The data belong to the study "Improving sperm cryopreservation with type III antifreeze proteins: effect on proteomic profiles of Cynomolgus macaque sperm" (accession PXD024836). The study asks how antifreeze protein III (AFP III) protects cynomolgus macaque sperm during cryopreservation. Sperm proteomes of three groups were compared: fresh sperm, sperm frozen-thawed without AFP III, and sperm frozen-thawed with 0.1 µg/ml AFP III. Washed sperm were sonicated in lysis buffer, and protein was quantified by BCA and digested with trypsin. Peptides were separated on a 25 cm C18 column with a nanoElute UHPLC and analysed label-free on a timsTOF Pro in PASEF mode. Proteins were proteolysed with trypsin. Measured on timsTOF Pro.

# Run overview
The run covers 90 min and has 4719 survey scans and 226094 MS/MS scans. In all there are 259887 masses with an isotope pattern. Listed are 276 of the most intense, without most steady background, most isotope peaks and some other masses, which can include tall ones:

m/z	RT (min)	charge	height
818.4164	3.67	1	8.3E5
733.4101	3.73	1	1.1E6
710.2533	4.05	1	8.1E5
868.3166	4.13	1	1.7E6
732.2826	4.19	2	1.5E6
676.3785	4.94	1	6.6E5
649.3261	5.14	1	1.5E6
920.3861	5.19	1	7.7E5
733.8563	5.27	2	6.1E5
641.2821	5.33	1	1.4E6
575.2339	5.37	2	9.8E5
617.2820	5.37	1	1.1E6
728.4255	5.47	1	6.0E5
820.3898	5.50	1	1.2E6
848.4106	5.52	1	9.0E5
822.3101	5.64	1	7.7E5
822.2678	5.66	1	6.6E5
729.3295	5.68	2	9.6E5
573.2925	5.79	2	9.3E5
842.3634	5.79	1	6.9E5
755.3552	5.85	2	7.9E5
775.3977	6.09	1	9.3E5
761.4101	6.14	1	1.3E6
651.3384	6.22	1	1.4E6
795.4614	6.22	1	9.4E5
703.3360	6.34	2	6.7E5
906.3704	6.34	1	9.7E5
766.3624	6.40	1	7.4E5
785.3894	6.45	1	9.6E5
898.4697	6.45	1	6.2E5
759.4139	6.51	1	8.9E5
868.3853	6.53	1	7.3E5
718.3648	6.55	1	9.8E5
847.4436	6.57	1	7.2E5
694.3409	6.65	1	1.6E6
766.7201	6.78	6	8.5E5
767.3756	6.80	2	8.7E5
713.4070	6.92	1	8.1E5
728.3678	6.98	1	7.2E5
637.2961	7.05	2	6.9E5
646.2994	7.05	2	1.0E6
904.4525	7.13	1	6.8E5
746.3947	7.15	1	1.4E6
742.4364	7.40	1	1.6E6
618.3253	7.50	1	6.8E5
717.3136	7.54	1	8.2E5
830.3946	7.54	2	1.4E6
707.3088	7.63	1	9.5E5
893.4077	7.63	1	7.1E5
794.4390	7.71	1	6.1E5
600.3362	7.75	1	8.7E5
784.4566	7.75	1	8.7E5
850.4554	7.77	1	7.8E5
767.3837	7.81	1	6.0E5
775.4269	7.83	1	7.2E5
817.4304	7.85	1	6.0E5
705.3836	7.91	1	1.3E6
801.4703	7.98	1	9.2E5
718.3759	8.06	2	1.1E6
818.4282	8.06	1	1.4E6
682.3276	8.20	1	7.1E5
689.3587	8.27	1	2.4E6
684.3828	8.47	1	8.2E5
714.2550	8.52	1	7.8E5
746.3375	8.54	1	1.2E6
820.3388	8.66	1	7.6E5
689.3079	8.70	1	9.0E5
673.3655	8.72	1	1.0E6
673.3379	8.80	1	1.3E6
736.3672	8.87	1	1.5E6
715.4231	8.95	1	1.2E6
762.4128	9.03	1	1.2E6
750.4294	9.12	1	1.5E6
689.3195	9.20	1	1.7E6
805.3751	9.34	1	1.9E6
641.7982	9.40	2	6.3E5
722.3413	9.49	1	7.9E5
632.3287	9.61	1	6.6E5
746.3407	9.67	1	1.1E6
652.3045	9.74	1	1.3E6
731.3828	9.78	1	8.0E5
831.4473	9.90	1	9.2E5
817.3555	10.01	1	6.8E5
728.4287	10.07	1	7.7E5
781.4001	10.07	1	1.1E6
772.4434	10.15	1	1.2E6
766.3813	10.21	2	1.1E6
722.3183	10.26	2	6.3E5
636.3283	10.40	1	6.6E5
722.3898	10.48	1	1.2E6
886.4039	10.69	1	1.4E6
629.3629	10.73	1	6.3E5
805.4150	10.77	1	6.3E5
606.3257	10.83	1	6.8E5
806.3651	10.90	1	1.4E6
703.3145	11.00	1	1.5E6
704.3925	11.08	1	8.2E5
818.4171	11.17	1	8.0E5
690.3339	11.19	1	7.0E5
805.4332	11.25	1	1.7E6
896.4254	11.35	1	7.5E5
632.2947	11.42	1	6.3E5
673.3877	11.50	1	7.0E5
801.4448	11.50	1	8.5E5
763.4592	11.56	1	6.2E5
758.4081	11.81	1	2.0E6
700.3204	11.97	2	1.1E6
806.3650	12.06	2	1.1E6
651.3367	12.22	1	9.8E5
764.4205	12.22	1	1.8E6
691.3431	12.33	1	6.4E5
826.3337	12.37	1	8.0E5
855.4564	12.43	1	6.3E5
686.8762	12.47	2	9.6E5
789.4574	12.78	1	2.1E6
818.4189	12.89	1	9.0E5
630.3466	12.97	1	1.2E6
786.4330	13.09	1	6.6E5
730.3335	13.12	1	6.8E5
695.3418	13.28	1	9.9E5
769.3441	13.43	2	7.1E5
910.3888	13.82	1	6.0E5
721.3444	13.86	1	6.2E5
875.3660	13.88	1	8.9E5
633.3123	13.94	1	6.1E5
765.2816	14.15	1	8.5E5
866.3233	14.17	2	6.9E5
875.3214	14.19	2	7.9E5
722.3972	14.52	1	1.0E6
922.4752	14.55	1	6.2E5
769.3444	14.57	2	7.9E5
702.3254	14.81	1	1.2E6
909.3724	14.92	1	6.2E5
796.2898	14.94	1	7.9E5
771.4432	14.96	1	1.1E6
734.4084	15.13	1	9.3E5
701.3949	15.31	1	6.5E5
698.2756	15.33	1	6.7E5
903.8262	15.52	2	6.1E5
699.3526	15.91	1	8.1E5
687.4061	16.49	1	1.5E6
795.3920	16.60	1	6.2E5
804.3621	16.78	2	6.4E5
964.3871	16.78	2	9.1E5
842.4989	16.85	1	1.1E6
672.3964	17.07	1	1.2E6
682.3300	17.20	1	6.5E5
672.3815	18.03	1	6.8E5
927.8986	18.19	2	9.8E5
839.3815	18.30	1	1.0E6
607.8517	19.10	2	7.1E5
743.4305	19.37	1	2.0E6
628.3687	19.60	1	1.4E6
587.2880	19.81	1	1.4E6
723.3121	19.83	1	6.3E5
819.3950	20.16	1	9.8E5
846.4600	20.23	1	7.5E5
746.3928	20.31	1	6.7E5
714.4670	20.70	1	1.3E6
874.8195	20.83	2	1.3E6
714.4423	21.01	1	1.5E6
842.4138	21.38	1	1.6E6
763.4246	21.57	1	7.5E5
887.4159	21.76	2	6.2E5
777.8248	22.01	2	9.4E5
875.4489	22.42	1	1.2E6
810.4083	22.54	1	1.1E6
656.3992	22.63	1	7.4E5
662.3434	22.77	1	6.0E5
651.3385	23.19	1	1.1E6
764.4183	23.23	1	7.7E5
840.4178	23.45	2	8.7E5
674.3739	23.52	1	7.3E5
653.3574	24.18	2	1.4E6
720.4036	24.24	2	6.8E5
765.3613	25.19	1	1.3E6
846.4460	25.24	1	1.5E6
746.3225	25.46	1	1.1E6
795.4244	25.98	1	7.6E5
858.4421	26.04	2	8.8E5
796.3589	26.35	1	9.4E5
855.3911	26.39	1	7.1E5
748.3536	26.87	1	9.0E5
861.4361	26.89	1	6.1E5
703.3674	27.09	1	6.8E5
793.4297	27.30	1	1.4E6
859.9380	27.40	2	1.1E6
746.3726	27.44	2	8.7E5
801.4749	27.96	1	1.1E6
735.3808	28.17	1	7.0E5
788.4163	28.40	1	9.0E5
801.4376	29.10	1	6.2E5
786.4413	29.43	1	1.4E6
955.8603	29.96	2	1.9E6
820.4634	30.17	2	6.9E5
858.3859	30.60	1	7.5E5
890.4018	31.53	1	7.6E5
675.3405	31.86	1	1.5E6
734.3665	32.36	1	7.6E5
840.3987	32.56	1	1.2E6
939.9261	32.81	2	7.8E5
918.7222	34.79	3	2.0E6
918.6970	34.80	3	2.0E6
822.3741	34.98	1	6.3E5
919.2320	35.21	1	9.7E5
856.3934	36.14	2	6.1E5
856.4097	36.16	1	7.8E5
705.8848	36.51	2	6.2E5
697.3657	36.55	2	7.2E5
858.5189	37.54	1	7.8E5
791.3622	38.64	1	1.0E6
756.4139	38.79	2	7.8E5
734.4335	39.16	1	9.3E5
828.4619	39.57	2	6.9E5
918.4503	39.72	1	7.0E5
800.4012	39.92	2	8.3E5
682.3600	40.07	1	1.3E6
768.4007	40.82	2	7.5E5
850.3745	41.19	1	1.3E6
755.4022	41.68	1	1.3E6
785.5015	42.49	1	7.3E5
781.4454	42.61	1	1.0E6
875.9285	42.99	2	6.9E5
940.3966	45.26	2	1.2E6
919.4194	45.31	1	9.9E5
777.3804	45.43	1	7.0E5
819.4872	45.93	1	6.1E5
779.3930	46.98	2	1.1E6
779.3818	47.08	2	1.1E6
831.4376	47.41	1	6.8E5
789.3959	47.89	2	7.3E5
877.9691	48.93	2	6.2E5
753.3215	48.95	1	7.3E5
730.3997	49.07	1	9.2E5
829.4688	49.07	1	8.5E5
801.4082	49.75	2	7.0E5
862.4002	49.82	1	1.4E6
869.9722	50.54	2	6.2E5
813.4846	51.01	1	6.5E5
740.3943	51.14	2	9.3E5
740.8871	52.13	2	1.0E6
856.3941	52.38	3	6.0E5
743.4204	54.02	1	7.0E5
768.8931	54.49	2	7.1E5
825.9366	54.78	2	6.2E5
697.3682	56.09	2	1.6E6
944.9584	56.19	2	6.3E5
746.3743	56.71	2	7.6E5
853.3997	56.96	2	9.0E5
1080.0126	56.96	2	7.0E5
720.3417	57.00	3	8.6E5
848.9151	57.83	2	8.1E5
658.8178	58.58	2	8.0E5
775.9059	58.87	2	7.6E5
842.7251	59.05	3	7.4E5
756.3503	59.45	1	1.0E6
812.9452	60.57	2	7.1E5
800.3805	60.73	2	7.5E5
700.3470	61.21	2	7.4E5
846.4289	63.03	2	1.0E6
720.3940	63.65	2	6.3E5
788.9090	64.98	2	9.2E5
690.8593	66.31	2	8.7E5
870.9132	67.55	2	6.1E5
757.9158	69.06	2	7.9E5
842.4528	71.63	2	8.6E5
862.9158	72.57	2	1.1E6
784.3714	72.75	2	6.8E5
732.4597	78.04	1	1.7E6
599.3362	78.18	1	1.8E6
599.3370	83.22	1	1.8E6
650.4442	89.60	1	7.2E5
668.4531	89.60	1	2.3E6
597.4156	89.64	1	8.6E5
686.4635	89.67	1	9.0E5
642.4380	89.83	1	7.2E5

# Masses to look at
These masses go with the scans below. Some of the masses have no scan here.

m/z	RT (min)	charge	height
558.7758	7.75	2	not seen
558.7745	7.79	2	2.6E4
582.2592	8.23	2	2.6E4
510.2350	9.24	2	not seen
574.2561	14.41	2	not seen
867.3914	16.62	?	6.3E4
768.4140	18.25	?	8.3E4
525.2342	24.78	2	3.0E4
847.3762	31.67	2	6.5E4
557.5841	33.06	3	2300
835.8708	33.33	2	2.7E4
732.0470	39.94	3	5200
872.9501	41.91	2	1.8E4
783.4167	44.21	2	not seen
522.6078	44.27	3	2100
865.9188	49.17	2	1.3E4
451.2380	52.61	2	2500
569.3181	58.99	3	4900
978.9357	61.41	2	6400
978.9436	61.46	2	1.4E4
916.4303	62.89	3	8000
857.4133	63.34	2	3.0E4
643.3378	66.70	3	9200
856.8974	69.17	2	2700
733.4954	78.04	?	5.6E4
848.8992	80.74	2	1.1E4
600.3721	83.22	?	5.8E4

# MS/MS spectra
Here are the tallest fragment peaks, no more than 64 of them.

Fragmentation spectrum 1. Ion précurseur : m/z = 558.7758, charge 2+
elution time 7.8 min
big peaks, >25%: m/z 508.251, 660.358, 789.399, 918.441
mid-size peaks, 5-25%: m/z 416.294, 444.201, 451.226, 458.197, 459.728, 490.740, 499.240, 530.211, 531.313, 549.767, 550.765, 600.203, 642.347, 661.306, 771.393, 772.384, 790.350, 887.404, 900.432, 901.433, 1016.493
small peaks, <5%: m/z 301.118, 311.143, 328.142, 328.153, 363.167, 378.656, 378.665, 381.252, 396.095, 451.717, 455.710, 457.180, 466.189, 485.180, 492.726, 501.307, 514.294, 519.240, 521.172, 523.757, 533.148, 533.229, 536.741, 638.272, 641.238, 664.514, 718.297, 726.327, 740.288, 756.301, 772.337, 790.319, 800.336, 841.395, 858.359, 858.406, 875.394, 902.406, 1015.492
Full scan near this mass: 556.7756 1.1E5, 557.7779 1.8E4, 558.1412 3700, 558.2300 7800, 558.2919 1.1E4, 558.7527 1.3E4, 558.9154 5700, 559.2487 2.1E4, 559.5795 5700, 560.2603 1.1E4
Labelled peaks:
y3	416.294
y4	531.313
y5	660.358
y6	789.399
y7	918.441
y7 2+	459.728
y8	1015.492
y8 2+	508.251
b3	328.153
b4	457.180
y4-NH3	514.294
y5-H2O	642.347
y6-H2O	771.393
y6-NH3	772.384
y7-H2O	900.432
y8-H2O 2+	499.240
precursor-H2O 2+	549.767
PEEE internal	485.180
EEDR internal	530.211
y7-H2O 13C	901.433
Suggested sequence: TPEEEDRLK
P(correct): 99%
Next best: -

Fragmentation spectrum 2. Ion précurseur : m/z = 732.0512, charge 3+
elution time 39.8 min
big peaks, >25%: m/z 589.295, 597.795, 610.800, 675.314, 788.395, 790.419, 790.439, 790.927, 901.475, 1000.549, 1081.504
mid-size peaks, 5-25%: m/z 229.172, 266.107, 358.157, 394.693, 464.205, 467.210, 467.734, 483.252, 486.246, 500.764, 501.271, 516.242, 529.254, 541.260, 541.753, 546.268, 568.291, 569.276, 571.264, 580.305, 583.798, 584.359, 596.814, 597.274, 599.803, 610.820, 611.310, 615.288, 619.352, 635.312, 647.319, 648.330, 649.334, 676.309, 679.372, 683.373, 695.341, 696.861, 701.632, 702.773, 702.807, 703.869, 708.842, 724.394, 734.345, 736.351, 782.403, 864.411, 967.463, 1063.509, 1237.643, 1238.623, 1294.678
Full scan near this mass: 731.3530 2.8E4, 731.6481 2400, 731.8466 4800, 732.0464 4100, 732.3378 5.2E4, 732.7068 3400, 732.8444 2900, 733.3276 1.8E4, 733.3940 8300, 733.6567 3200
Labelled peaks:
y4	546.268
y5	675.314
y6	788.395
y7	901.475
y8	1000.549
y14 2+	790.439
b3	358.157
b4	486.246
b5	615.288
b9	967.463
b10	1081.504
b10 2+	541.260
b11 2+	597.795
b12 2+	647.319
b13 2+	703.869
y4-NH3	529.254
b5-H2O	597.274
b10-H2O	1063.509
b11-NH3 2+	589.295
PGTNI internal	483.252
PPGTNI internal	580.305
Suggested sequence: EEVKEPPGTNIVILEYAHR
P(correct): 99%
Next best: -

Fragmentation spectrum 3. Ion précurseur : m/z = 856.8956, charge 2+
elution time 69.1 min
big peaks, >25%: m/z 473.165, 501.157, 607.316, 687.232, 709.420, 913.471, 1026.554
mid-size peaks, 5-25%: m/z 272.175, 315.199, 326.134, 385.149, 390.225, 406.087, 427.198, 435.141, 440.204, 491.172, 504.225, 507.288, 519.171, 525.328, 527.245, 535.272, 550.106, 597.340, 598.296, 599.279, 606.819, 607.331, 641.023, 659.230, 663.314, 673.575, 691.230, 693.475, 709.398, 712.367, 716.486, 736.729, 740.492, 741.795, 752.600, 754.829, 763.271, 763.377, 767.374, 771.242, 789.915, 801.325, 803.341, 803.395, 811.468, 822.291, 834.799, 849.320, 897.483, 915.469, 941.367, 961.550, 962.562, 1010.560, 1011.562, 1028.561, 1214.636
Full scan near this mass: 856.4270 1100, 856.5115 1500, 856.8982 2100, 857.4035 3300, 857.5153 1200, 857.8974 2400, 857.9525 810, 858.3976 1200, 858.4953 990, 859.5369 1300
Labelled peaks:
y3	315.199
y7	709.420
y9	913.471
y10	1026.554
y11 2+	606.819
b4	501.157
b5	687.232
y10-CH4SO	962.562
y13-NH3 2+	712.367
a4	473.165
WLGM[+15.9949] internal	504.225
y11 2+ 13C	607.316
Suggested sequence: C[+39.9949]EDIWLGM[+15.9949]PSPIPAK
P(correct): 35%
Next best: another sequence or form 65%

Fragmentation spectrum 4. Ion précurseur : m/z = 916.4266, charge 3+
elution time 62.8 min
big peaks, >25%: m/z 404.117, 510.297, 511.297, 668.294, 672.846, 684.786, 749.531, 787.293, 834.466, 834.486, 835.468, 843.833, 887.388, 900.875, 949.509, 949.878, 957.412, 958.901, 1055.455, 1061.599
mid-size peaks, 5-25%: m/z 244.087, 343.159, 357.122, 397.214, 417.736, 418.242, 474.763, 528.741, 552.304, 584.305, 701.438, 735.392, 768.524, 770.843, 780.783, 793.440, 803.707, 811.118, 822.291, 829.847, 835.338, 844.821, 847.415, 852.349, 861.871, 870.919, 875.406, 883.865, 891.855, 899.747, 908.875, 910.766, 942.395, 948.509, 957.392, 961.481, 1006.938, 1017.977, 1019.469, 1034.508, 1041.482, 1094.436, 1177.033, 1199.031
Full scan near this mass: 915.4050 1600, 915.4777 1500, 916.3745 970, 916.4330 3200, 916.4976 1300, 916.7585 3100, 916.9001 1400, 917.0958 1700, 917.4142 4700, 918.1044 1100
Labelled peaks:
y4	397.214
y5	510.297
y8	834.486
y8 2+	417.736
y9	948.509
y9 2+	474.763
y10	1061.599
b6	668.294
b9	1055.455
b13 2+	787.293
b14 2+	843.833
b16 2+	957.412
b14-NH3 2+	835.338
b15-NH3 2+	891.855
precursor-NH3 3+	910.766
QVD internal	343.159
DC[+57.0215]Q internal	404.117
y8 2+ 13C	418.242
Suggested sequence: SHSENLC[+57.0215]QVDC[+57.0215]QDLLNPNLLAGIH
P(correct): 90%
Next best: -

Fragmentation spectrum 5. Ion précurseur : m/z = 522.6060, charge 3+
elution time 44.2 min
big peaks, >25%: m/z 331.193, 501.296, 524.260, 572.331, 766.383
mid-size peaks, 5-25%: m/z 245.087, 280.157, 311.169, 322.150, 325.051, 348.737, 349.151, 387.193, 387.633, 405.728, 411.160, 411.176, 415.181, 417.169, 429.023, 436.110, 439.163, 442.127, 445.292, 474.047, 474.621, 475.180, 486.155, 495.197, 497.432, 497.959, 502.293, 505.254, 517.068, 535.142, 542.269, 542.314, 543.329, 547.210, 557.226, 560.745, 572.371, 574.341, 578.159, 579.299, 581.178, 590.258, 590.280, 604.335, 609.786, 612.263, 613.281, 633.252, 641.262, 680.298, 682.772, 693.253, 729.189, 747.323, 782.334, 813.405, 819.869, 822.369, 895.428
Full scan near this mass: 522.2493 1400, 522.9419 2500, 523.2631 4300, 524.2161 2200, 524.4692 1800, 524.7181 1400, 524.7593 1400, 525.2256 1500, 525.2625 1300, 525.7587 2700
Labelled peaks:
y3	331.193
y5	501.296
y6	572.331
b3	411.176
b4	524.260
b6	766.383
b7	895.428
Suggested sequence: LC[+57.0215]HILEEVAGISPK
P(correct): 90%
Next best: -

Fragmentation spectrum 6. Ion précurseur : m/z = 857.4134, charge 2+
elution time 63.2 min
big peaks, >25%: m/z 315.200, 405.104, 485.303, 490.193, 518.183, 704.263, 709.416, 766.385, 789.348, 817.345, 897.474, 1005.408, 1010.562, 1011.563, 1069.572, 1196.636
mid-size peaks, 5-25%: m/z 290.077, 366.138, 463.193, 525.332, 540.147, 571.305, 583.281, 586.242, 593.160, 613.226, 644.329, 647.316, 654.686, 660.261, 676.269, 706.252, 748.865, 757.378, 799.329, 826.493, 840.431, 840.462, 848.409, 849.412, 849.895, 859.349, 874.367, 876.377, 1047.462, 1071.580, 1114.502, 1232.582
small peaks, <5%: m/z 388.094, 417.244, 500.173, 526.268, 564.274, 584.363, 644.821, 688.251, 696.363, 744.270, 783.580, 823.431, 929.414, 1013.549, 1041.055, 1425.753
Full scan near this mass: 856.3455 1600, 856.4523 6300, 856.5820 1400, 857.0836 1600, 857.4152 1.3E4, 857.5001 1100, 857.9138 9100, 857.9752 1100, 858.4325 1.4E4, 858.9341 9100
Labelled peaks:
y3	315.200
y5	525.332
y7	709.416
y8	840.462
y9	897.474
y10	1010.562
y11	1196.636
b2	290.077
b3	405.104
b4	518.183
b5	704.263
b6	817.345
b7	874.367
b8	1005.408
y8-NH3	823.431
b4-H2O	500.173
b6-H2O	799.329
a4	490.193
a5	676.269
a6	789.348
precursor-H2O 2+	848.409
y10 13C	1011.563
Suggested sequence: C[+57.0215]EDIWLGMPSPIPAK
P(correct): 99%
Next best: -

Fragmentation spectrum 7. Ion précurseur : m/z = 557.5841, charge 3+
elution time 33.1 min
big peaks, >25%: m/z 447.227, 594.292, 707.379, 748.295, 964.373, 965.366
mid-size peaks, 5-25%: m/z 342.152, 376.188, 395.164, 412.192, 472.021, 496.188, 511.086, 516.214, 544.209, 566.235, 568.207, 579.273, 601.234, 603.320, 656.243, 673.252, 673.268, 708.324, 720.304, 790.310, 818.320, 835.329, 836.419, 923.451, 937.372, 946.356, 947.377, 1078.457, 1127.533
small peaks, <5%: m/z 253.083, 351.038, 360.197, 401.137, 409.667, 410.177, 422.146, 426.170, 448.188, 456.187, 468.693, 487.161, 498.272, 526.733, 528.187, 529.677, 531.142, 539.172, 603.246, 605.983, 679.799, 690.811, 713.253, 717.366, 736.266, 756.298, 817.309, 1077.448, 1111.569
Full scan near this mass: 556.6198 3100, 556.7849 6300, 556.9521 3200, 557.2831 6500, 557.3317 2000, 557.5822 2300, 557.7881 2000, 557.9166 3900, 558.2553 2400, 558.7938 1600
Labelled peaks:
y3	376.188
y4	447.227
y5	594.292
y6	707.379
y7	836.419
y8	923.451
y10	1127.533
b4	544.209
b5	601.234
b6	748.295
b7	835.329
b8	964.373
b9	1077.448
b7-H2O	817.309
b8-H2O	946.356
a4	516.214
a6	720.304
HGF internal	342.152
Suggested sequence: YQDHGFSEIFANSR
P(correct): 99%
Next best: -

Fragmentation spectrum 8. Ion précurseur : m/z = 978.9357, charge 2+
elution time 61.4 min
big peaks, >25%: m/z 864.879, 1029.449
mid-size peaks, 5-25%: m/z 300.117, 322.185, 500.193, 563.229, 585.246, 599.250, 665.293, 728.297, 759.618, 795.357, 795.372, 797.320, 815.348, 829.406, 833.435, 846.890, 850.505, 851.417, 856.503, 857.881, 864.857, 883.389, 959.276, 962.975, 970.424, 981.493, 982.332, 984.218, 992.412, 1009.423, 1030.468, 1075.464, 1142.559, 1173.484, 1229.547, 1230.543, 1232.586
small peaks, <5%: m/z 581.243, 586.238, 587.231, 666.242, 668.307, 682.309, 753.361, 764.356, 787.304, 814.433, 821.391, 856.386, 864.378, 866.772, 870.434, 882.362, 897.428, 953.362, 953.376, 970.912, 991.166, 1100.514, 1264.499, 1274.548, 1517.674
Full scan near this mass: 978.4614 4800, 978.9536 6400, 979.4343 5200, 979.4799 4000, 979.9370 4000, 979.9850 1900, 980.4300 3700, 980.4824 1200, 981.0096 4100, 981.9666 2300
Labelled peaks:
y2	322.185
y6	795.357
y8	1029.449
y9	1142.559
y10	1229.547
y15 2+	864.879
b6	599.250
b7	728.297
b8	815.348
b10	1075.464
y7-H2O	864.378
y15-NH3 2+	856.386
b6-H2O	581.243
b8-H2O	797.320
precursor-NH3 2+	970.424
PDS internal	300.117
PDSAE internal	500.193
Suggested sequence: DIPDSAESLFSENETFR
P(correct): 90%
Next best: -

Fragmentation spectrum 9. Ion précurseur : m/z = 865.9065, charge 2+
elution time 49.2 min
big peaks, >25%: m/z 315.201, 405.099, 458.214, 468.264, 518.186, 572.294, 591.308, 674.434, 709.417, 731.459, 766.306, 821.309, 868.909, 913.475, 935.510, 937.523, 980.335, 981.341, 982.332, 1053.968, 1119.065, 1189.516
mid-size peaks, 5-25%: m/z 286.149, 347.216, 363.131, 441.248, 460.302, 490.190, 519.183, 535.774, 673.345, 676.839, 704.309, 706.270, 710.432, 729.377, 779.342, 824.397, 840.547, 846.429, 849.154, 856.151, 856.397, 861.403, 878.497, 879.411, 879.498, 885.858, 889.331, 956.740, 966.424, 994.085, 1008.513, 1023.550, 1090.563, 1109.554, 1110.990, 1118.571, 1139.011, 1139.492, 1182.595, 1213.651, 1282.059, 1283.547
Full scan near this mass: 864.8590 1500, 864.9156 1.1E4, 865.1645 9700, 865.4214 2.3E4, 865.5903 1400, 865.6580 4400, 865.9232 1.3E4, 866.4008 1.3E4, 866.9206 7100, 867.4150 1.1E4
Labelled peaks:
y3	315.201
y7	709.417
y9	913.475
b3	405.099
b4	518.186
a4	490.190
precursor-H2O 2+	856.397
Suggested sequence: C[+57.0215]EDIWLGM[+15.9949]PSPIPAK at M+1
P(correct): 40%
Next best: another sequence or form 60%

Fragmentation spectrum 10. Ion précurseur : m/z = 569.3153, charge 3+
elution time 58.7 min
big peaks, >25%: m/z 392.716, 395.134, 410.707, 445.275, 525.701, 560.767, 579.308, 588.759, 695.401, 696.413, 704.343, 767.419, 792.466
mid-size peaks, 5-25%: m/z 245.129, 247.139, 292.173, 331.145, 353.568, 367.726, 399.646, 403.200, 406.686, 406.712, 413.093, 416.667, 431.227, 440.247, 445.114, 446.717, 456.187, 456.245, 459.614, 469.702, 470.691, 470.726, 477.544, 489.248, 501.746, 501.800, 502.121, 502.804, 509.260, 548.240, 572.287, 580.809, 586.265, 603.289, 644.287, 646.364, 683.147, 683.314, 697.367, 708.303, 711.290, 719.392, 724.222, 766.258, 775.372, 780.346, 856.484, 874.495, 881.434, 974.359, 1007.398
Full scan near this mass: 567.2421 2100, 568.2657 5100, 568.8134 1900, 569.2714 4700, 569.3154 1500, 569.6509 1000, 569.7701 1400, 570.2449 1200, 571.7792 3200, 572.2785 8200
Labelled peaks:
y4	445.275
y7	792.466
y9 2+	501.800
b6	704.343
b5-H2O	572.287
Suggested sequence: TPMIFNPIPHLQGLK
P(correct): 60%
Next best: another sequence or form 40%

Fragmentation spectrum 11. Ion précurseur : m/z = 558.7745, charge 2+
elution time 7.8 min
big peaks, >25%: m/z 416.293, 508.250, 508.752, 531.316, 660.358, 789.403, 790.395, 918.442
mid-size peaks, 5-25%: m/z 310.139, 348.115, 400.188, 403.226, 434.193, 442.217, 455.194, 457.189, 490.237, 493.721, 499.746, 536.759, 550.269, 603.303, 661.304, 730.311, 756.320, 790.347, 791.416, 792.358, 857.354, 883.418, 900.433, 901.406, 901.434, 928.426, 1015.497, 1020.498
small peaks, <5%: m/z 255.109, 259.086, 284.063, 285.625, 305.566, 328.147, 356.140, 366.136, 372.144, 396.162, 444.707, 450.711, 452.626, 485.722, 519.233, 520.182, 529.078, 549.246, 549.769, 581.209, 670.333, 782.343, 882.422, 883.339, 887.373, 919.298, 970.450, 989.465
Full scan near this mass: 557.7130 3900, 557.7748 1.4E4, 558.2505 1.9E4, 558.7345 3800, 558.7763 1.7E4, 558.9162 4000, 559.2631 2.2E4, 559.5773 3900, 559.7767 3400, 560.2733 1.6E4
Same precursor as scan 1 and at about the same time. Recurring here: that scan's b4, y3, y4, y5, y6, y7, y8 and y8 2+.
Labelled peaks:
y3	416.293
y4	531.316
y5	660.358
y6	789.403
y7	918.442
y8	1015.497
y8 2+	508.250
b3	328.147
b4	457.189
b7	857.354
b8 2+	485.722
y7-H2O	900.433
y7-NH3	901.406
b3-H2O	310.139
precursor-H2O 2+	549.769
PEE internal	356.140
y8 2+ 13C	508.752
Suggested sequence: TPEEEDRLK
P(correct): 99%
Next best: -

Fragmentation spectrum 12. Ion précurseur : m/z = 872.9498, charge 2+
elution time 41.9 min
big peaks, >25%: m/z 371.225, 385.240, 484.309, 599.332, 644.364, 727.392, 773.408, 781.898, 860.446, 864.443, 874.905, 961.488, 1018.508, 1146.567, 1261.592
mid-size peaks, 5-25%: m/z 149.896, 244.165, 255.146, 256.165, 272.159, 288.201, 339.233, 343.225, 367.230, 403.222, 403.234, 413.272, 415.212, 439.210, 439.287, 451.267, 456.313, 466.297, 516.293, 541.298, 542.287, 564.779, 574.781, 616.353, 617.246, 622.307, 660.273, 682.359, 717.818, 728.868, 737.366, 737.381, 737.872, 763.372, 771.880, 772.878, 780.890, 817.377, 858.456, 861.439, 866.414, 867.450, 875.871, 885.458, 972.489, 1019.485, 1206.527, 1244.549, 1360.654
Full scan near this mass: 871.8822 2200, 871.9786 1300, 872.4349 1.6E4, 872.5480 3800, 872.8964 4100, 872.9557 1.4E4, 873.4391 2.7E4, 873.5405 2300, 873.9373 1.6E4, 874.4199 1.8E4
Labelled peaks:
y2	288.201
y3	403.222
y5	644.364
y6	773.408
y7	860.446
y8	961.488
y9	1018.508
y10	1146.567
y11	1261.592
y12	1360.654
y13 2+	737.381
y14 2+	780.890
b3	272.159
b4	385.240
b5	484.309
b6	599.332
b7	727.392
b9	885.458
b10	972.489
y10-H2O 2+	564.779
y11-NH3	1244.549
y13-NH3 2+	728.868
y14-H2O 2+	771.880
b4-H2O	367.230
b5-H2O	466.297
b9-H2O	867.450
a3	244.165
a5	456.313
precursor-NH3 2+	864.443
ASLV internal	371.225
SLVD internal	415.212
Suggested sequence: LASLVDQGTSEQIDLR
P(correct): 99%
Next best: -

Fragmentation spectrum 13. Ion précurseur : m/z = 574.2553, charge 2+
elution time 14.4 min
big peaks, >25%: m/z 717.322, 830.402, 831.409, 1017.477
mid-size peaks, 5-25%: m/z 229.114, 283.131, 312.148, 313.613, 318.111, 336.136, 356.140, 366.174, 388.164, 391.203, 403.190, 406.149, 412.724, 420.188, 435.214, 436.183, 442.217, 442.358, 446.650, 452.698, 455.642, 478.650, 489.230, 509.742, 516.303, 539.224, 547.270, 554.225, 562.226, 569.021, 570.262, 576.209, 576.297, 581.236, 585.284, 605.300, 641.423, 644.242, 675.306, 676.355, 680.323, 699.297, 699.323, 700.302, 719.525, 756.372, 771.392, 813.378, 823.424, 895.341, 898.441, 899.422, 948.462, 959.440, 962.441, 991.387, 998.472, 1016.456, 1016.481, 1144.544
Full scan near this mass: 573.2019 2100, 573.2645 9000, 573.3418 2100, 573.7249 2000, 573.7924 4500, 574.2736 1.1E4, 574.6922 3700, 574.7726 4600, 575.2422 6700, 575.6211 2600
Labelled peaks:
y4	570.262
y5	717.322
y6	830.402
y7	959.440
y8	1016.481
b3	318.111
y5-H2O	699.323
y5-NH3	700.302
y6-NH3	813.378
y8-H2O	998.472
Suggested sequence: MGEIFEEHR
P(correct): 99%
Next best: -

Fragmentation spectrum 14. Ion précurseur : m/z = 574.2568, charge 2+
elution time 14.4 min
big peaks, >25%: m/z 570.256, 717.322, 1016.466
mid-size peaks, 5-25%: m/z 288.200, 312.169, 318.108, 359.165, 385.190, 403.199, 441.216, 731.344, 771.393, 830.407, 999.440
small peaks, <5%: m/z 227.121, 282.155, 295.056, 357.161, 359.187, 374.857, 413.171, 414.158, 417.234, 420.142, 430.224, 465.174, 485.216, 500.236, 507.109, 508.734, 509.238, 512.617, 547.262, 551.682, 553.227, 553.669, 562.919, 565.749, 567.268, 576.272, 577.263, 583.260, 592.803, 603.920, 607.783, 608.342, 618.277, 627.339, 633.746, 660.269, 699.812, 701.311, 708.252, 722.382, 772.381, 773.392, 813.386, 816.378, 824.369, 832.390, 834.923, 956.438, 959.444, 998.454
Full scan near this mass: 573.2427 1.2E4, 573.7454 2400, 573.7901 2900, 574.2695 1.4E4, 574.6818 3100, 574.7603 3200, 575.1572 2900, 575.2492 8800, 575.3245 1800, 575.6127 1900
The same precursor as scan 13 and at about the same time. Recurring here: that scan's b3, y4, y5, y6, y7 and y8.
Labelled peaks:
y3	441.216
y4	570.256
y5	717.322
y5 2+	359.165
y6	830.407
y7	959.444
y8	1016.466
y8 2+	508.734
b3	318.108
y4-NH3	553.227
y6-NH3	813.386
y8-H2O	998.454
y8-NH3	999.440
y8 2+ 13C	509.238
Suggested sequence: MGEIFEEHR
P(correct): 99%
Next best: -

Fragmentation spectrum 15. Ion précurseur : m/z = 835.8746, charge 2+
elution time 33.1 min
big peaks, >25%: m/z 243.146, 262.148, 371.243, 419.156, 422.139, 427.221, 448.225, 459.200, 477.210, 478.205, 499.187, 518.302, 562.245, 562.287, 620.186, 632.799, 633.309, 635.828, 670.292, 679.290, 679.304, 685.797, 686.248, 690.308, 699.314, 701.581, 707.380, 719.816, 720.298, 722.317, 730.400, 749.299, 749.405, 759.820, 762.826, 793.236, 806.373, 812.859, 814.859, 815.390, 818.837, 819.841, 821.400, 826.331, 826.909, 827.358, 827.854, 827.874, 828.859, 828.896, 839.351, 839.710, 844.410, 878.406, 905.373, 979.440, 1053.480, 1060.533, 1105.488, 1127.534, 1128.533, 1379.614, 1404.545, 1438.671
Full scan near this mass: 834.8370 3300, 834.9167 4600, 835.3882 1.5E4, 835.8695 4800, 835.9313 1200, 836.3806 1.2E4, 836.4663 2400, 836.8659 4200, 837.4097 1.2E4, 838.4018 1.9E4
Labelled peaks:
y2	262.148
y6	707.380
y10	1127.534
y11 2+	632.799
y12	1379.614
y12 2+	690.308
y9-NH3	1053.480
precursor-NH3 2+	827.358
precursor-NH3 2+ 13C	827.854
Suggested sequence: YQDHGFSEIFANSR
P(correct): 90%
Next best: -

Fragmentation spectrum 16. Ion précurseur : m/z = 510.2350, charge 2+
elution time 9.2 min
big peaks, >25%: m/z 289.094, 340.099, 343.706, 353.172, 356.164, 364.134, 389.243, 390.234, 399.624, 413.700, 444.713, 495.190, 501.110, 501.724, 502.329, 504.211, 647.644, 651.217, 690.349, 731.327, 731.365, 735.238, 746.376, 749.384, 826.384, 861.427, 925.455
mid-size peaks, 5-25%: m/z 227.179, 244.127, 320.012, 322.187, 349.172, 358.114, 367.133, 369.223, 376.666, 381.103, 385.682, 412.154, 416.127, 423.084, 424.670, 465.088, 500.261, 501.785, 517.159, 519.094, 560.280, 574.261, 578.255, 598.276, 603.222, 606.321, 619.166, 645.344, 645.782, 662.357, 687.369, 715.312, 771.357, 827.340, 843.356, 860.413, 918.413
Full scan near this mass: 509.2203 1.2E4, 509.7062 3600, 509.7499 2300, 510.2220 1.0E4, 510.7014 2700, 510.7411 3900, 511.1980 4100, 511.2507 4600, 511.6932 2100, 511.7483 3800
Labelled peaks:
y3	389.243
y4	502.329
y5	662.357
b2	289.094
b3	358.114
b3-H2O	340.099
b4-NH3	501.110
b7-H2O	827.340
precursor-NH3 2+	501.724
Suggested sequence: C[+57.0215]QS[-18.0106]C[+57.0215]LLTR
P(correct): 60%
Next best: another sequence or form 40%

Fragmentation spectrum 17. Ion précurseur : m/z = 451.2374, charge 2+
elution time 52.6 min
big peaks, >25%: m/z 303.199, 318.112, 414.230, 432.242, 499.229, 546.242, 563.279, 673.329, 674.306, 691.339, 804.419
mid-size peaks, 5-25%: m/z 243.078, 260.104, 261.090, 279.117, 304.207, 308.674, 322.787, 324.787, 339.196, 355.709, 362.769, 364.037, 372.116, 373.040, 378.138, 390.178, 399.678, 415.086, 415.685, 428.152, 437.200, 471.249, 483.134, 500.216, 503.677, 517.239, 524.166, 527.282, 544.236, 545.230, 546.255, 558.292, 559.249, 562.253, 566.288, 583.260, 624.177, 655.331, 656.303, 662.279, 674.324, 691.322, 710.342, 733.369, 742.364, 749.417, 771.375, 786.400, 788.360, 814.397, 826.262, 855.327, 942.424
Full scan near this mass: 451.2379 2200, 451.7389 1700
Labelled peaks:
y3	303.199
y4	432.242
y5	563.279
y6	691.339
y7	804.419
b3	339.196
b6	656.303
y4-H2O	414.230
y5-NH3	546.255
y6-H2O	673.329
y6-NH3	674.324
y7-H2O	786.400
Suggested sequence: PIQMEGVK
P(correct): 99%
Next best: -

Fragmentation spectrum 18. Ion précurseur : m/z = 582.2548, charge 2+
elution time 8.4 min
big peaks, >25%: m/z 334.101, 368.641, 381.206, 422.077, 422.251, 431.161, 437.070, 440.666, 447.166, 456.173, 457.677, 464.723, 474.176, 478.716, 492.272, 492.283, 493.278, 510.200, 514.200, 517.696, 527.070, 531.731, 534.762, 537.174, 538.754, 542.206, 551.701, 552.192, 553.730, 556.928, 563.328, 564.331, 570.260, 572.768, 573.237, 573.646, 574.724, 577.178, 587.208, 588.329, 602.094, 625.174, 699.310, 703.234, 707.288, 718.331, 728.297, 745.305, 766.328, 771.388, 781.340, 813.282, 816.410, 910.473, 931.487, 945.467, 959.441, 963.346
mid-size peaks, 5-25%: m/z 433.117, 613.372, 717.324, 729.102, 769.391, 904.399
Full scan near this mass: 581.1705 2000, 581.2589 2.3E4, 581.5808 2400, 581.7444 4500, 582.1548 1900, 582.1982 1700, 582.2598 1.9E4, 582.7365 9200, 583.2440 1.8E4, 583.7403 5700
Compared with scan 14, the neutral mass is about 16.00 Da heavier. Recurring here: scan 14's y4, y5 and y7. Moved by the same mass: that scan's b3 to 334.101.
Labelled peaks:
y4	570.260
y5	717.324
y7	959.441
b3	334.101
y5-H2O	699.310
Suggested sequence: M[+15.9949]GEIFEEHR
P(correct): 90%
Next best: -

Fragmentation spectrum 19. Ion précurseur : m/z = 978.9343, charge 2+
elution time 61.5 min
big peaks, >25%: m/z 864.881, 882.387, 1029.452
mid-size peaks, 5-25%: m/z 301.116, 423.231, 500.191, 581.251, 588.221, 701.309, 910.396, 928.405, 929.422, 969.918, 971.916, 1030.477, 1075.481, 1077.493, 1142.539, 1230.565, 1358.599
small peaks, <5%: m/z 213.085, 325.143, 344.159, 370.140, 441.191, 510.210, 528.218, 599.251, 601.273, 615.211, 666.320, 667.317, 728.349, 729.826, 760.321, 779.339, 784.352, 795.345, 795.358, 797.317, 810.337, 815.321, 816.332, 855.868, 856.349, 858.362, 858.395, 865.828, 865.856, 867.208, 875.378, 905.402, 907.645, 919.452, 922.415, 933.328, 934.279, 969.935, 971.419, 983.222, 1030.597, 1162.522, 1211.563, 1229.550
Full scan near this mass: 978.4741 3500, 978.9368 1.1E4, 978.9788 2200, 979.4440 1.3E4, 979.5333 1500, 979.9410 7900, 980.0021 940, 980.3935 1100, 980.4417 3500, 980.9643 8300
Same precursor as scan 8 and at about the same time. The peaks in common include that scan's b10, y6, y8, y9, y10 and y15 2+.
Labelled peaks:
y3	423.231
y5	666.320
y6	795.358
y7	882.387
y8	1029.452
y9	1142.539
y10	1229.550
y11	1358.599
y15 2+	864.881
b4	441.191
b5	528.218
b8	815.321
b9	928.405
b10	1075.481
b11	1162.522
y10-H2O	1211.563
y15-H2O 2+	855.868
b5-H2O	510.210
b6-H2O	581.251
b8-H2O	797.317
b9-H2O	910.396
precursor-H2O 2+	969.935
PD internal	213.085
PDSAE internal	500.191
b8 13C	816.332
Suggested sequence: DIPDSAESLFSENETFR
P(correct): 99%
Next best: -

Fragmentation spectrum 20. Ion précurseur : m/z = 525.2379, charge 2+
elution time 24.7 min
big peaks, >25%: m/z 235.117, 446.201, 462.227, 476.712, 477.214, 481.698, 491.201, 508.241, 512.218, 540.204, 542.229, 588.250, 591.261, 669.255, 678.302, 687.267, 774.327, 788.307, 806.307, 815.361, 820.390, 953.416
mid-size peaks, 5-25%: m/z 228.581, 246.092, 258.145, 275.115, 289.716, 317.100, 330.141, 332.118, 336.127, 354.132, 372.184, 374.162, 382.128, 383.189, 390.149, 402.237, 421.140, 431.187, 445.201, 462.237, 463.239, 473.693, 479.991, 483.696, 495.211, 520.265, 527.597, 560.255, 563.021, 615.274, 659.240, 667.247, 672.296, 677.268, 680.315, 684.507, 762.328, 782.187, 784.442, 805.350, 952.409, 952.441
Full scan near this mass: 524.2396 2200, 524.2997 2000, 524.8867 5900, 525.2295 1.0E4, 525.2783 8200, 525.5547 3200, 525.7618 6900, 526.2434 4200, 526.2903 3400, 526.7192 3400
Labelled peaks:
y3	462.237
y5	678.302
y6	815.361
y7	952.441
y7 2+	476.712
b2	235.117
b3	372.184
b5	588.250
b6	774.327
y2-H2O	258.145
y3-NH3	445.201
a5	560.255
HHSE internal	491.201
Suggested sequence: PHHSEWEK
P(correct): 90%
Next best: -

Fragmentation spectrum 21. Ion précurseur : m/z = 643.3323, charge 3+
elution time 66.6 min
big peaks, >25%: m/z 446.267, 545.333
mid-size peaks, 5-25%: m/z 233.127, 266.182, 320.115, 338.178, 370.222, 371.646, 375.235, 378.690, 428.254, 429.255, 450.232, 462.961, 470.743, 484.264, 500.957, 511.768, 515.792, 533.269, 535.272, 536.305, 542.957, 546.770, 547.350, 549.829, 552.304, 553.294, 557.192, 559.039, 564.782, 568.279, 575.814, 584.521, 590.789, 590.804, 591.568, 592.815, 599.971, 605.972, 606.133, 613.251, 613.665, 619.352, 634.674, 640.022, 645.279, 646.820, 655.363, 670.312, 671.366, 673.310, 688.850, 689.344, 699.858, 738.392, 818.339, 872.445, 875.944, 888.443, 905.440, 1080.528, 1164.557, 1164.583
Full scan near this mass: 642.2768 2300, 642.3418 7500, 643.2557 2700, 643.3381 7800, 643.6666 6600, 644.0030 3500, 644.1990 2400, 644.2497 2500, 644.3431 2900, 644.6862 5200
Labelled peaks:
y3	375.235
y4	446.267
y5	545.333
y12 2+	688.850
b3	338.178
b5	552.304
y4-H2O	428.254
b7-H2O	738.392
Suggested sequence: SLHTLFGD[-18.0106]ELC[+57.0215]KVASLR
P(correct): 20%
Next best: SLHTLFGDE[-18.0106]LC[+57.0215]KVASLR 15%; another sequence or form 65%

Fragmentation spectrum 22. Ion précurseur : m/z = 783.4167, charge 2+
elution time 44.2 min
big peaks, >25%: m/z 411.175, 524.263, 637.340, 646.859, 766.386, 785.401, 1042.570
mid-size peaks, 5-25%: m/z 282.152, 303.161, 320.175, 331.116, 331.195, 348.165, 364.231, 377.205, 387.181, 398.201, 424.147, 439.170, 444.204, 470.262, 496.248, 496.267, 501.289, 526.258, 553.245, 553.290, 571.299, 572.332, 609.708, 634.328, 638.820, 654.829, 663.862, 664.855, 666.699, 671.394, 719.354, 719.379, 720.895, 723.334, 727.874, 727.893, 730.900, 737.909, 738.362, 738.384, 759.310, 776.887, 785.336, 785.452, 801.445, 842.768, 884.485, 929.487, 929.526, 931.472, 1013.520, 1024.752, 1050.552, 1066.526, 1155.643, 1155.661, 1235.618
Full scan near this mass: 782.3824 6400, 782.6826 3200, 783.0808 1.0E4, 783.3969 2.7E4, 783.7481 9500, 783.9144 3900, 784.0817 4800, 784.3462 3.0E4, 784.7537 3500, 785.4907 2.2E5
Same neutral mass as scan 5, at another charge and at about the same time. Recurring here: scan 5's b3, b4, b6, y3 and y6.
Labelled peaks:
y3	331.195
y6	572.332
y7	671.394
y9	929.487
y10	1042.570
y11	1155.661
y12 2+	646.859
b3	411.175
b4	524.263
b5	637.340
b6	766.386
a4	496.267
HIL internal	364.231
Suggested sequence: LC[+57.0215]HILEEVAGISPK
P(correct): 99%
Next best: -

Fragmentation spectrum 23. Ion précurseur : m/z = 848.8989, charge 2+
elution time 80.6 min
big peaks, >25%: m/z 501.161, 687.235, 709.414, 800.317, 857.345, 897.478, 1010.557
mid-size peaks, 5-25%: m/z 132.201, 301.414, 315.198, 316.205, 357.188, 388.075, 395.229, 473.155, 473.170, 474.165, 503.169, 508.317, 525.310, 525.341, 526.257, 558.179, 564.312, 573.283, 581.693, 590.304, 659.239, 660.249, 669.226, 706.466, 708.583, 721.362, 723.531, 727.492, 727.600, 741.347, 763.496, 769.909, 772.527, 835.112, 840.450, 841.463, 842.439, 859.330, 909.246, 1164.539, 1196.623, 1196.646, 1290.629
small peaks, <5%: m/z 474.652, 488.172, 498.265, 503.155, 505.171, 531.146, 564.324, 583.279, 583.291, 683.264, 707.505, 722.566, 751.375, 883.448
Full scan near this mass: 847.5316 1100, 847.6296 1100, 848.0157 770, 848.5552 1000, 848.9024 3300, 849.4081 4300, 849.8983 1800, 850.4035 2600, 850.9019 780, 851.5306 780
Relative to scan 6, the neutral mass is about 17.03 Da lighter. Shared peaks include that scan's y3, y5, y7, y8, y9, y10 and y11. Moved by the same mass: scan 6's b3 to 388.075, b4 to 501.161, b5 to 687.235, b6 to 800.317, b7 to 857.345.
Labelled peaks:
y3	315.198
y5	525.341
y7	709.414
y8	840.450
y9	897.478
y10	1010.557
y11	1196.646
b3	388.075
b4	501.161
b5	687.235
b6	800.317
b7	857.345
y5-NH3	508.317
y11-NH3 2+	590.304
b5-H2O	669.226
a5	659.239
WLG internal	357.188
Suggested sequence: C[+39.9949]EDIWLGMPSPIPAK
P(correct): 70%
Next best: another sequence or form 30%

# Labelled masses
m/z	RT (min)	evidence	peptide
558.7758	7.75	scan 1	TPEEEDRLK
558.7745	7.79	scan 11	TPEEEDRLK
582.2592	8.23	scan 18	M[+15.9949]GEIFEEHR
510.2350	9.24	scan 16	C[+57.0215]QS[-18.0106]C[+57.0215]LLTR (uncertain)
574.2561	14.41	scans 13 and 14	MGEIFEEHR
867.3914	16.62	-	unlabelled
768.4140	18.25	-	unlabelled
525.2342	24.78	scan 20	PHHSEWEK
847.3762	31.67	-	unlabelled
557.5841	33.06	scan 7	YQDHGFSEIFANSR
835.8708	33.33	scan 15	YQDHGFSEIFANSR
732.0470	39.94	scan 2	EEVKEPPGTNIVILEYAHR
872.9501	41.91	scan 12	LASLVDQGTSEQIDLR
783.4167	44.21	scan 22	LC[+57.0215]HILEEVAGISPK
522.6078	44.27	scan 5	LC[+57.0215]HILEEVAGISPK
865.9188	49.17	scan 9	C[+57.0215]EDIWLGM[+15.9949]PSPIPAK at M+1 (only a guess)
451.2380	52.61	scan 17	PIQMEGVK
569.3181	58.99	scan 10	TPMIFNPIPHLQGLK (uncertain)
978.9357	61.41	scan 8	DIPDSAESLFSENETFR
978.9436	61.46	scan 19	DIPDSAESLFSENETFR
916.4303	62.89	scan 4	SHSENLC[+57.0215]QVDC[+57.0215]QDLLNPNLLAGIH
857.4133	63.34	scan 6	C[+57.0215]EDIWLGMPSPIPAK
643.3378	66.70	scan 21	SLHTLFGD[-18.0106]ELC[+57.0215]KVASLR (only a guess)
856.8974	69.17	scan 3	C[+39.9949]EDIWLGM[+15.9949]PSPIPAK (only a guess)
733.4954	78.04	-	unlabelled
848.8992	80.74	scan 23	C[+39.9949]EDIWLGMPSPIPAK (uncertain)
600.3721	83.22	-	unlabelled